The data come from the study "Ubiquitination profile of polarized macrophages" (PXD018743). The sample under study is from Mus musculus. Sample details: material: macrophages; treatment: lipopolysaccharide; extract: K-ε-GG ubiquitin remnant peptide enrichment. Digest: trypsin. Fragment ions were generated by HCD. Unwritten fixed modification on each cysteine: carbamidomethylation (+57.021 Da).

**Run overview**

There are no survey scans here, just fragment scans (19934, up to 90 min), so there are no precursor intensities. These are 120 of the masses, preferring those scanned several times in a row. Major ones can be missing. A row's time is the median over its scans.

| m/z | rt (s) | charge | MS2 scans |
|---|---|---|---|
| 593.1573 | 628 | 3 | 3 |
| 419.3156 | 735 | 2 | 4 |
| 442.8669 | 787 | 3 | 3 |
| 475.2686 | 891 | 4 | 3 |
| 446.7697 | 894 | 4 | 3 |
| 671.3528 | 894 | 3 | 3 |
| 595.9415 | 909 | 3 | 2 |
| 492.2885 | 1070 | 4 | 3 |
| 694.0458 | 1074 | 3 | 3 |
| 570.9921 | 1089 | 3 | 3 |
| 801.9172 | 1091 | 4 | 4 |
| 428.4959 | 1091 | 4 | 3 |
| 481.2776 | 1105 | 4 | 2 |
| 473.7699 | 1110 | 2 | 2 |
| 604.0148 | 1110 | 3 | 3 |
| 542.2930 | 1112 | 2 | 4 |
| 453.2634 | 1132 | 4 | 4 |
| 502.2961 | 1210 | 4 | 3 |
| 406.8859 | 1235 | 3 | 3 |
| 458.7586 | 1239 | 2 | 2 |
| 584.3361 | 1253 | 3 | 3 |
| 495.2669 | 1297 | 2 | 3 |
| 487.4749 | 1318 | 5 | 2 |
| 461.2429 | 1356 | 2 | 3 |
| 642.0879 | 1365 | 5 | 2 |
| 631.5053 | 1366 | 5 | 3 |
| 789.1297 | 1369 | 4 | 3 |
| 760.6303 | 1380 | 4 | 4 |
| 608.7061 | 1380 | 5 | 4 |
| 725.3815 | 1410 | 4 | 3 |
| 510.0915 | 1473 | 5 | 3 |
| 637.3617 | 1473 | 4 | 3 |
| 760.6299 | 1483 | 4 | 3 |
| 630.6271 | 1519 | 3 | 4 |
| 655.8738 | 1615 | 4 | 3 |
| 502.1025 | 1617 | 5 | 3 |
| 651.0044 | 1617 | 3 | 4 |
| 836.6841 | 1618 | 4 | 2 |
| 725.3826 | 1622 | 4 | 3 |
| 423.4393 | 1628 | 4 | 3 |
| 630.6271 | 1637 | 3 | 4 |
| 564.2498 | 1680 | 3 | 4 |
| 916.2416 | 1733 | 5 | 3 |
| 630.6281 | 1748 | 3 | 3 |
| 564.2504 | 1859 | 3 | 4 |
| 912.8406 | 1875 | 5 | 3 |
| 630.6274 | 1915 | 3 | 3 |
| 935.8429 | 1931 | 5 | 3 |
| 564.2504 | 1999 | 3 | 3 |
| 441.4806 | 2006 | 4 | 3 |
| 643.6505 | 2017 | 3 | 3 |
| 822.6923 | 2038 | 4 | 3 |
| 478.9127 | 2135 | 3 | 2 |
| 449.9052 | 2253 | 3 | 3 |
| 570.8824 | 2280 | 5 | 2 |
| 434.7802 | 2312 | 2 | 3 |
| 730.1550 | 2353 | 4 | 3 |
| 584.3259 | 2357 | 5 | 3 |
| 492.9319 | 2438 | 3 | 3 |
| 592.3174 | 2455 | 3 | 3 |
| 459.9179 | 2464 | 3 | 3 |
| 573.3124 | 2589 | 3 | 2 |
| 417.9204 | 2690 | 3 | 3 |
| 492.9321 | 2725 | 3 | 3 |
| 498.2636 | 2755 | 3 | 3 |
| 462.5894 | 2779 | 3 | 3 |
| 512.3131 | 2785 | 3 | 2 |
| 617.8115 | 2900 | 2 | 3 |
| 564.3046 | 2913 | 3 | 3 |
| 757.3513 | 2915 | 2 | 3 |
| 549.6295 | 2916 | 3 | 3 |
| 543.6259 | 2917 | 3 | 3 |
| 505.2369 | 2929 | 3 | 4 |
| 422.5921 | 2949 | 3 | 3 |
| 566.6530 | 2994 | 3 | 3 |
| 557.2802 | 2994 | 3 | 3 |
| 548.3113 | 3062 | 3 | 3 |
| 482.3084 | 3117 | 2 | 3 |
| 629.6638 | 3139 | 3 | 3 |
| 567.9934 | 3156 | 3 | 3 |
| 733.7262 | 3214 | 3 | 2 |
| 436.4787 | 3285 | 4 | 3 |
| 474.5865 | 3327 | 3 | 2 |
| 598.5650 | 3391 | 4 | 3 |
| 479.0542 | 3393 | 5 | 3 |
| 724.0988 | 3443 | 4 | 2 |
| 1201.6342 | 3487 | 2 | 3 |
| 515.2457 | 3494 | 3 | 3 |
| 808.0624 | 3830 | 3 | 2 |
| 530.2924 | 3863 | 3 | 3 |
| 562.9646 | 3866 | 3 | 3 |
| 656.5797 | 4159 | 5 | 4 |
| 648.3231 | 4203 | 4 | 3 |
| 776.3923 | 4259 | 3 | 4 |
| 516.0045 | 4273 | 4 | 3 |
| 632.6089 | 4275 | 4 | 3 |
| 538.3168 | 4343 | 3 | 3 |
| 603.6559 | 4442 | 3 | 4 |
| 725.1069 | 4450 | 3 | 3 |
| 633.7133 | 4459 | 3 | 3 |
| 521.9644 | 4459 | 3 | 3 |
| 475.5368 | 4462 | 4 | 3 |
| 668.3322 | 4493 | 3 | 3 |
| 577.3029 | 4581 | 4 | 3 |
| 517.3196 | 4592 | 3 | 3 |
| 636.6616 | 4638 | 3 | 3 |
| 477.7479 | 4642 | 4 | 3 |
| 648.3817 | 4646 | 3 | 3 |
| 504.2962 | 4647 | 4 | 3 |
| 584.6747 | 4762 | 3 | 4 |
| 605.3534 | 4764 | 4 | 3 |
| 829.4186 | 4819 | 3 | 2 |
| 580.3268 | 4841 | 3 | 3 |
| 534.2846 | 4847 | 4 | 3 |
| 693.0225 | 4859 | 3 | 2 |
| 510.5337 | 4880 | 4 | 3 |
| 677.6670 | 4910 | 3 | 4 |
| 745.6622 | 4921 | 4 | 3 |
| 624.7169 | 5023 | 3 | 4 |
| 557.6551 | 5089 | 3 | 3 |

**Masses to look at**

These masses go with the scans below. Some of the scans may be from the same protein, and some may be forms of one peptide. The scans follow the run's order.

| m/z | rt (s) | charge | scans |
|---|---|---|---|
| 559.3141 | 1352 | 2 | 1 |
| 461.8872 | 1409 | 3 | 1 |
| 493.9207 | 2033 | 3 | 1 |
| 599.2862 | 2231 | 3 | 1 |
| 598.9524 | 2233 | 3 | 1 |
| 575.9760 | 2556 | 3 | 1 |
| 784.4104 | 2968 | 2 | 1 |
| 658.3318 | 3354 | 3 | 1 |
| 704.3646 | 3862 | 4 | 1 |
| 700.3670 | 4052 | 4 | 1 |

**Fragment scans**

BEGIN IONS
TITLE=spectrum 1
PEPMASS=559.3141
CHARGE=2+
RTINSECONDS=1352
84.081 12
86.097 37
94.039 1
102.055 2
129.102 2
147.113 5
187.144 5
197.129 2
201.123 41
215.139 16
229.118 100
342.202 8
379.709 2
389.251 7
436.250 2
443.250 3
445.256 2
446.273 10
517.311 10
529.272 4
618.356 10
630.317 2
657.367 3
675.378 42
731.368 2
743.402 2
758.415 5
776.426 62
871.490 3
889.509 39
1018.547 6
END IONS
Best hit: VEITGTAGK(+114.04)K
Chance of being right: 99%
Source protein: Deoxynucleoside triphosphate triphosphohydrolase SAMHD1 (Samhd1, Q60710)
Explained peaks: 84.081 (imm K-17), 86.097 (imm L/I), 102.055 (imm E), 129.102 (y1-18), 147.113 (y1), 187.144 (int IT-28), 197.129 (int IT-18), 201.123 (a2), 215.139 (int IT), 229.118 (b2), 342.202 (b3), 379.709 (y7-18^2+), 389.251 (y2), 436.250 (y8-18^2+), 443.250 (b4), 445.256 (y8^2+), 446.273 (y3), 517.311 (y4), 618.356 (y5), 657.367 (y6-18), 675.378 (y6), 758.415 (y7-18), 776.426 (y7), 889.509 (y8), 1018.547 (y9)

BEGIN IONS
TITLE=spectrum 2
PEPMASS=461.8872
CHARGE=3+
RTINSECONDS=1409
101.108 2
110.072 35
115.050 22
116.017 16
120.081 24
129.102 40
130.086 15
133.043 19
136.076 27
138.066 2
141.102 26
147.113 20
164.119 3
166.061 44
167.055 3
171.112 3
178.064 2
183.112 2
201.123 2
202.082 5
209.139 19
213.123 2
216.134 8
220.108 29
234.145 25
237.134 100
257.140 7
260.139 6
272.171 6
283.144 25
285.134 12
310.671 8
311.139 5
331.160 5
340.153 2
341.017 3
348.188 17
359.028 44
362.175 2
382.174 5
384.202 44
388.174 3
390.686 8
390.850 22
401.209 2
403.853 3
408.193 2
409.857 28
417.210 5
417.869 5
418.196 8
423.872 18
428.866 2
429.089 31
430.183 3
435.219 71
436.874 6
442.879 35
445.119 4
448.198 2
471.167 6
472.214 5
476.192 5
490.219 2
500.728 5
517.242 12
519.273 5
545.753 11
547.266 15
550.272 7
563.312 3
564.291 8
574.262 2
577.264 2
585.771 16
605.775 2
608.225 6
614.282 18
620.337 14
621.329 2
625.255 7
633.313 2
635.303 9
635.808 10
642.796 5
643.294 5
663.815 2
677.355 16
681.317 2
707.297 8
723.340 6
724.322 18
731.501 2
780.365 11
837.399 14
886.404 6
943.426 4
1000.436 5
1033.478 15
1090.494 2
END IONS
Best hit: VHFYCK(+114.04)SNSK
Chance of being right: 99%
Source protein: Deoxynucleoside triphosphate triphosphohydrolase SAMHD1 (Samhd1, Q60710)
Explained peaks: 101.108 (imm K), 110.072 (imm H), 120.081 (imm F), 129.102 (y1-18), 130.086 (y1-17), 133.043 (imm C(cam)), 136.076 (imm Y), 147.113 (y1), 209.139 (a2), 216.134 (y2-18), 234.145 (y2), 237.134 (b2), 331.160 (y3-17), 348.188 (y3), 384.202 (b3), 417.210 (y4-18), 418.196 (y4-17), 428.866 (y9^3+), 435.219 (y4), 448.198 (int HFY), 471.167 (int FYC), 500.728 (y7^2+), 519.273 (a4), 547.266 (b4), 574.262 (y8^2+), 608.225 (int HFYC), 642.796 (y9^2+), 643.294 (y9^2+ isotope), 677.355 (y5), 707.297 (b5)

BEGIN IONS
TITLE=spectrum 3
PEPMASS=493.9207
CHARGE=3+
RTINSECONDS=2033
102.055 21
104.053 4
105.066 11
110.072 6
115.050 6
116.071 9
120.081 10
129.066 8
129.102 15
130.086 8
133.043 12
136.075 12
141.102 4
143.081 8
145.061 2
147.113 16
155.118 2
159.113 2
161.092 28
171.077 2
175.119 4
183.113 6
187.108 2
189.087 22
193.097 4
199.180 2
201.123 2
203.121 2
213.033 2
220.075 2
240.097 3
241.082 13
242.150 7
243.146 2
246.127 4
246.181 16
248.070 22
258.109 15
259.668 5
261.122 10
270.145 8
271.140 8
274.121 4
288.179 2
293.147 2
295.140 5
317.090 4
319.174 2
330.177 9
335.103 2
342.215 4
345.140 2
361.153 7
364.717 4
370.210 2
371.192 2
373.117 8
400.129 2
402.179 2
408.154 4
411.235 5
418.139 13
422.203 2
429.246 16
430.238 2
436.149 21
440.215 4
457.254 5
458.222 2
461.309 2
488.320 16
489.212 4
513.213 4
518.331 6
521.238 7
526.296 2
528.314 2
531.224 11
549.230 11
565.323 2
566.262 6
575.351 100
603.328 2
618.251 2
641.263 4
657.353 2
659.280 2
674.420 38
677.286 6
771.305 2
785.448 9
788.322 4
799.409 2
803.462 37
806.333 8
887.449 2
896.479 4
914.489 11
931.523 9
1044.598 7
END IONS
Best hit: TSSCLQEVSK(+114.04)VK
Chance of being right: 99%
Source protein: Deoxynucleoside triphosphate triphosphohydrolase SAMHD1 (Samhd1, Q60710)
Explained peaks: 102.055 (imm E), 129.102 (y1-18), 130.086 (y1-17), 133.043 (imm C(cam)), 147.113 (y1), 159.113 (int VS-28), 161.092 (a2), 171.077 (b2-18), 187.108 (int VS), 189.087 (b2), 220.075 (int SC-28), 242.150 (int LQ), 246.127 (int CL-28), 246.181 (y2), 248.070 (int SC), 258.109 (b3-18), 274.121 (int CL), 288.179 (y4^2+), 317.090 (int SSC-18), 330.177 (int SK(+114.04)), 335.103 (int SSC), 342.215 (int K(+114.04)V), 361.153 (int SCL), 371.192 (int LQE), 402.179 (int CLQ), 408.154 (a4), 411.235 (int VSK(+114.04)-18), 418.139 (b4-18), 429.246 (int VSK(+114.04)), 436.149 (b4), 457.254 (y7-18^2+), 488.320 (y3), 489.212 (int SCLQ), 521.238 (a5), 528.314 (int VSK(+114.04)V), 531.224 (b5-18), 549.230 (b5), 575.351 (y4), 659.280 (b6-18), 674.420 (y5), 677.286 (b6), 785.448 (y6-18), 788.322 (b7-18), 803.462 (y6), 806.333 (b7), 914.489 (y7-17), 931.523 (y7), 1044.598 (y8)

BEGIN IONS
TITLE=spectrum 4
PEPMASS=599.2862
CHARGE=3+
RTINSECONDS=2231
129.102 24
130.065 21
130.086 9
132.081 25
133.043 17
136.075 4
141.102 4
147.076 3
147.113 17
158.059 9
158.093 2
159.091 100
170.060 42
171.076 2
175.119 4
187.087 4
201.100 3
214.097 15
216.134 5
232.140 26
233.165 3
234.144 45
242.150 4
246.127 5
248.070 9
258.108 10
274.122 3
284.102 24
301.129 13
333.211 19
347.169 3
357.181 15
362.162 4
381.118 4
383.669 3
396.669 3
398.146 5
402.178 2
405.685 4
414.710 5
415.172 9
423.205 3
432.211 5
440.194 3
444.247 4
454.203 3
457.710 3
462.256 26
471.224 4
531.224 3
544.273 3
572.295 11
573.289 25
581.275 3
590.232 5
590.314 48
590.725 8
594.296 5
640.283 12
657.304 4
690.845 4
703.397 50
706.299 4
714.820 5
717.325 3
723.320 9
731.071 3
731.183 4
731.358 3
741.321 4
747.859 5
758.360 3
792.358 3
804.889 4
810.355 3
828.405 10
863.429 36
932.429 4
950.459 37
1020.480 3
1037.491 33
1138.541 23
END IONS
Best hit: WNNK(+114.04)TSSCLQEVSK via the M+1 peak
Chance of being right: 99%
Source protein: Deoxynucleoside triphosphate triphosphohydrolase SAMHD1 (Samhd1, Q60710)
Explained peaks: 129.102 (y1-18), 130.086 (y1-17), 133.043 (imm C(cam)), 147.113 (y1), 159.091 (imm W), 216.134 (y2-18), 234.144 (y2), 242.150 (int LQ), 246.127 (int CL-28), 248.070 (int SC), 258.108 (int QE), 274.122 (int CL), 284.102 (b2-17), 301.129 (b2), 333.211 (y3), 398.146 (b3-17), 402.178 (int CLQ), 415.172 (b3), 423.205 (b6^2+), 444.247 (y4-18), 457.710 (b7-18^2+), 462.256 (y4), 531.224 (int CLQE), 573.289 (y5-17), 590.314 (y5), 640.283 (b4-17), 657.304 (b4), 690.845 (y11^2+), 703.397 (y6), 747.859 (y12^2+), 758.360 (b5), 804.889 (y13^2+), 863.429 (y7), 932.429 (b7), 950.459 (y8), 1037.491 (y9), 1138.541 (y10)

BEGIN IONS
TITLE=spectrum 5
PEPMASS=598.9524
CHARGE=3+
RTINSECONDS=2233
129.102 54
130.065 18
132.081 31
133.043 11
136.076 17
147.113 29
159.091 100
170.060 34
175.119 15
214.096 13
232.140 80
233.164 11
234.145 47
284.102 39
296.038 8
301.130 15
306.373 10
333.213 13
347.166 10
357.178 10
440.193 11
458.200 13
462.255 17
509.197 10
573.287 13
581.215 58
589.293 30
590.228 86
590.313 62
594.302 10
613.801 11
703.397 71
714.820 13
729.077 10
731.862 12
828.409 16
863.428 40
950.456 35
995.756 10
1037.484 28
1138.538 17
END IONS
Best hit: WNNK(+114.04)TSSCLQEVSK
Chance of being right: 99%
Source protein: Deoxynucleoside triphosphate triphosphohydrolase SAMHD1 (Samhd1, Q60710)
Explained peaks: 129.102 (y1-18), 133.043 (imm C(cam)), 147.113 (y1), 159.091 (imm W), 234.145 (y2), 284.102 (b2-17), 301.130 (b2), 333.213 (y3), 357.178 (int QEV), 458.200 (b7-17^2+), 462.255 (y4), 573.287 (y5-17), 590.313 (y5), 703.397 (y6), 863.428 (y7), 950.456 (y8), 1037.484 (y9), 1138.538 (y10)

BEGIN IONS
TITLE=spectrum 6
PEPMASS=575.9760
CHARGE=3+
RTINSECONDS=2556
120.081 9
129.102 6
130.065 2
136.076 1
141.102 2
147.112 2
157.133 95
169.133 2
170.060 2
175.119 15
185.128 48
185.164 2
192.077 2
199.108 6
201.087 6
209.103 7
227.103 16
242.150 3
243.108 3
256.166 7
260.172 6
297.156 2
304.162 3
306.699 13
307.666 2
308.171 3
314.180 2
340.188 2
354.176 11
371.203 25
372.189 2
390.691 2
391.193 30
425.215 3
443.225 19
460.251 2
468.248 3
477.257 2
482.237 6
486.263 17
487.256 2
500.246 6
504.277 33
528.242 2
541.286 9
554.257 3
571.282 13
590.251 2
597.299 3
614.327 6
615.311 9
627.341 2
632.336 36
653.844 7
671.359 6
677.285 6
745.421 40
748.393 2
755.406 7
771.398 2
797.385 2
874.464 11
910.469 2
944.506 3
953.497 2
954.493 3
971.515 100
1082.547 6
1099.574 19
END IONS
Best hit: ALAEK(+114.04)QPELQISER
Chance of being right: 99%
Source protein: Deoxynucleoside triphosphate triphosphohydrolase SAMHD1 (Samhd1, Q60710)
Explained peaks: 157.133 (a2), 175.119 (y1), 185.128 (b2), 199.108 (int PE-28), 201.087 (int AE), 227.103 (int PE), 242.150 (int LQ), 256.166 (b3), 304.162 (y2), 307.666 (y5-18^2+), 314.180 (b5^2+), 340.188 (int PEL), 354.176 (int EK(+114.04)-18), 371.203 (int K(+114.04)Q), 372.189 (int EK(+114.04)), 391.193 (y3), 425.215 (int AEK(+114.04)-18), 443.225 (int AEK(+114.04)), 468.248 (int QPEL), 477.257 (y8-18^2+), 482.237 (int EK(+114.04)Q-18), 486.263 (y8^2+), 487.256 (y4-17), 500.246 (int EK(+114.04)Q), 504.277 (y4), 541.286 (y9-18^2+), 571.282 (int AEK(+114.04)Q), 597.299 (int EK(+114.04)QP), 614.327 (y5-18), 615.311 (y5-17), 627.341 (b5), 632.336 (y5), 671.359 (y10^2+), 745.421 (y6), 755.406 (b6), 771.398 (y12^2+), 874.464 (y7), 953.497 (y8-18), 954.493 (y8-17), 971.515 (y8), 1082.547 (y9-17), 1099.574 (y9)

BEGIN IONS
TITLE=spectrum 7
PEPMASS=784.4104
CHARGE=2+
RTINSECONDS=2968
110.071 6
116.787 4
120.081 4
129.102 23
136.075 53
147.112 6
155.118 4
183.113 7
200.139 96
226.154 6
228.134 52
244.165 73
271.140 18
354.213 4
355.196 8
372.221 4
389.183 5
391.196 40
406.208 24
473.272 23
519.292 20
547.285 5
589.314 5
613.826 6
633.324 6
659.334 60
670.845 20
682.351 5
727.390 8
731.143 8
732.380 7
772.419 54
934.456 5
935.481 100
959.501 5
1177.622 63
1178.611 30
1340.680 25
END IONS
Best hit: NLYK(+114.04)YLGETQPK
Chance of being right: 99%
Source protein: Deoxynucleoside triphosphate triphosphohydrolase SAMHD1 (Samhd1, Q60710)
Explained peaks: 129.102 (y1-18), 136.075 (imm Y), 147.112 (y1), 200.139 (a2), 226.154 (y2-18), 228.134 (b2), 244.165 (y2), 354.213 (y3-18), 355.196 (y3-17), 372.221 (y3), 391.196 (b3), 406.208 (int YK(+114.04)), 473.272 (y4), 519.292 (int LYK(+114.04)), 589.314 (y9^2+), 659.334 (y6), 670.845 (y10^2+), 682.351 (int LYK(+114.04)Y), 727.390 (y11^2+), 772.419 (y7), 935.481 (y8), 1177.622 (y9), 1340.680 (y10)

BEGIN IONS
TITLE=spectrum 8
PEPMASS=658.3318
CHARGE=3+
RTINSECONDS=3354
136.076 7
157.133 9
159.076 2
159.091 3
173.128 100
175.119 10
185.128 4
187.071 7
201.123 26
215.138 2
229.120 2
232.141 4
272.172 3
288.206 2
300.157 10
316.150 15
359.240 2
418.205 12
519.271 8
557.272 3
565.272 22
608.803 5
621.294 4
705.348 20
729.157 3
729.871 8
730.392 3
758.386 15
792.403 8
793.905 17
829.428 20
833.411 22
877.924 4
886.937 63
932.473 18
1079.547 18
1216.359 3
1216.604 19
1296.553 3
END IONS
Best hit: SLDAAGK(+114.04)HFVQWCALR
Chance of being right: 99%
Source protein: Deoxynucleoside triphosphate triphosphohydrolase SAMHD1 (Samhd1, Q60710)
Explained peaks: 157.133 (int AL-28), 159.076 (int DA-28), 159.091 (imm W), 173.128 (a2), 175.119 (y1), 185.128 (int AL), 187.071 (int DA), 201.123 (b2), 229.120 (int LD), 288.206 (y2), 300.157 (int LDA), 316.150 (b3), 359.240 (y3), 519.271 (y4), 608.803 (y9^2+), 705.348 (y5), 729.871 (y10^2+), 758.386 (y11^2+), 793.905 (y12^2+), 829.428 (y13^2+), 833.411 (y6), 877.924 (y14-18^2+), 886.937 (y14^2+), 932.473 (y7), 1079.547 (y8), 1216.604 (y9)

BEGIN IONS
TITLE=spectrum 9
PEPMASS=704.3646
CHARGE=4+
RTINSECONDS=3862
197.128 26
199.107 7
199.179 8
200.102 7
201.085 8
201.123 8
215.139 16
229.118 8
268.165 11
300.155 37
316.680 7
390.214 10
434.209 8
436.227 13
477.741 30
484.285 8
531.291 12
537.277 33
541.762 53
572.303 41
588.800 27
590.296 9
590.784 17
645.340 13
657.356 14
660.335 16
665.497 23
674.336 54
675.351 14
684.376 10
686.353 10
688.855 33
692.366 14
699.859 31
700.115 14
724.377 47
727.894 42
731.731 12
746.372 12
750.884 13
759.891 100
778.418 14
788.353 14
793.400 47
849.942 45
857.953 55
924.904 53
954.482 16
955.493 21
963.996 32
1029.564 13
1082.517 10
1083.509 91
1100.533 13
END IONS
Best hit: QAILSHFSTDPVAASIM(+15.99)K(+114.04)IHTFNR
Chance of being right: 90%
Source protein: UBX domain-containing protein 6 (Ubxn6, Q99PL6)
Explained peaks: 197.128 (int PV), 200.102 (b2), 201.123 (int LS), 268.165 (int PVA), 316.680 (b6-18^2+), 390.214 (b7-18^2+), 436.227 (y3), 537.277 (y4), 541.762 (b10-18^2+), 572.303 (y14^3+), 588.800 (y8^2+), 590.296 (b11-18^2+), 590.784 (b11-17^2+), 645.340 (y9^2+), 674.336 (y5), 675.351 (b13-18^2+), 688.855 (y10^2+), 699.859 (p-18^4+), 700.115 (p-17^4+), 724.377 (y11^2+), 727.894 (y12-64^2+), 750.884 (y12-18^2+), 759.891 (y12^2+), 857.953 (y14^2+), 1029.564 (y7), 1082.517 (b10-18), 1083.509 (b10-17), 1100.533 (b10)

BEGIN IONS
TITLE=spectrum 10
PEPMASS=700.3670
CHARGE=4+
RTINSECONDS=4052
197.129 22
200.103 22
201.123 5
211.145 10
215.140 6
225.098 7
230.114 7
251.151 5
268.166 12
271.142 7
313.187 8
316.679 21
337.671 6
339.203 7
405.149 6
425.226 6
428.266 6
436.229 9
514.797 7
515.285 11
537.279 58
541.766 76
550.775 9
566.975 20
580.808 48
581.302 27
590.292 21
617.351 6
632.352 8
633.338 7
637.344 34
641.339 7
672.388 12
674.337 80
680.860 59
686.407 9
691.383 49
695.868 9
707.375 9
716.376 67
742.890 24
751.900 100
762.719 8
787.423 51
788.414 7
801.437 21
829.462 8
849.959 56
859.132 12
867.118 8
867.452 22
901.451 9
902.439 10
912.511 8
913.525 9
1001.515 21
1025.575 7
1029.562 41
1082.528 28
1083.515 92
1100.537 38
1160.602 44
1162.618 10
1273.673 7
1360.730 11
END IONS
Against scan 9, the neutral mass is about 15.99 Da lighter. Shared peaks include that scan's b2, b10, y3, y4, y5 and y7. Shifted by that mass, divided by the ion's charge: that scan's y8^2+ to 580.808, y9^2+ to 637.344, y10^2+ to 680.860, y11^2+ to 716.376, y12^2+ to 751.900.
Best hit: QAILSHFSTDPVAASIMK(+114.04)IHTFNR
Chance of being right: 99%
Source protein: UBX domain-containing protein 6 (Ubxn6, Q99PL6)
Explained peaks: 197.129 (int PV), 200.103 (b2), 201.123 (int LS), 225.098 (int SH), 230.114 (int AAS), 251.151 (int IH), 268.166 (int PVA), 313.187 (b3), 316.679 (b6-18^2+), 337.671 (y5^2+), 339.203 (int PVAA), 425.226 (y9^3+), 436.229 (y3), 515.285 (y7^2+), 537.279 (y4), 541.766 (b10-18^2+), 550.775 (b10^2+), 566.975 (y14^3+), 580.808 (y8^2+), 590.292 (b11-18^2+), 632.352 (b6-18), 633.338 (b6-17), 637.344 (y9^2+), 674.337 (y5), 680.860 (y10^2+), 695.868 (p-18^4+), 707.375 (y11-18^2+), 716.376 (y11^2+), 742.890 (y12-18^2+), 751.900 (y12^2+), 762.719 (y19^3+), 787.423 (y6), 788.414 (b21^3+), 801.437 (y13^2+), 849.959 (y14^2+), 867.118 (y22^3+), 867.452 (y22^3+ isotope), 1001.515 (y17^2+), 1029.562 (y7), 1082.528 (b10-18), 1083.515 (b10-17), 1100.537 (b10), 1160.602 (y8), 1273.673 (y9), 1360.730 (y10)

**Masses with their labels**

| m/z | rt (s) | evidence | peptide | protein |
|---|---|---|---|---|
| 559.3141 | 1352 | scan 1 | VEITGTAGK(+114.04)K | Samhd1 |
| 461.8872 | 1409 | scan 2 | VHFYCK(+114.04)SNSK | Samhd1 |
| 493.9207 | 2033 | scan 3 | TSSCLQEVSK(+114.04)VK | Samhd1 |
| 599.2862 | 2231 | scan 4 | WNNK(+114.04)TSSCLQEVSK via the M+1 peak | Samhd1 |
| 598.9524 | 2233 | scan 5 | WNNK(+114.04)TSSCLQEVSK | Samhd1 |
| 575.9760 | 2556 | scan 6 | ALAEK(+114.04)QPELQISER | Samhd1 |
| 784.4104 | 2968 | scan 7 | NLYK(+114.04)YLGETQPK | Samhd1 |
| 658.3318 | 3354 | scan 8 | SLDAAGK(+114.04)HFVQWCALR | Samhd1 |
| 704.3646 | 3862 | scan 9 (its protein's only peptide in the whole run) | QAILSHFSTDPVAASIM(+15.99)K(+114.04)IHTFNR | Ubxn6 (rests on one peptide) |
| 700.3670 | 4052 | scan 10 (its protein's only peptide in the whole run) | QAILSHFSTDPVAASIMK(+114.04)IHTFNR | Ubxn6 (rests on one peptide) |

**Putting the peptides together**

- Scans 1, 2, 3, 4, 5, 6, 7 and 8: 7 peptides of Deoxynucleoside triphosphate triphosphohydrolase SAMHD1 (Samhd1, Q60710). These scans cover residues 213-226, 440-449, 495-506, 560-569, 603-618 and 638-653 of its 658 residues.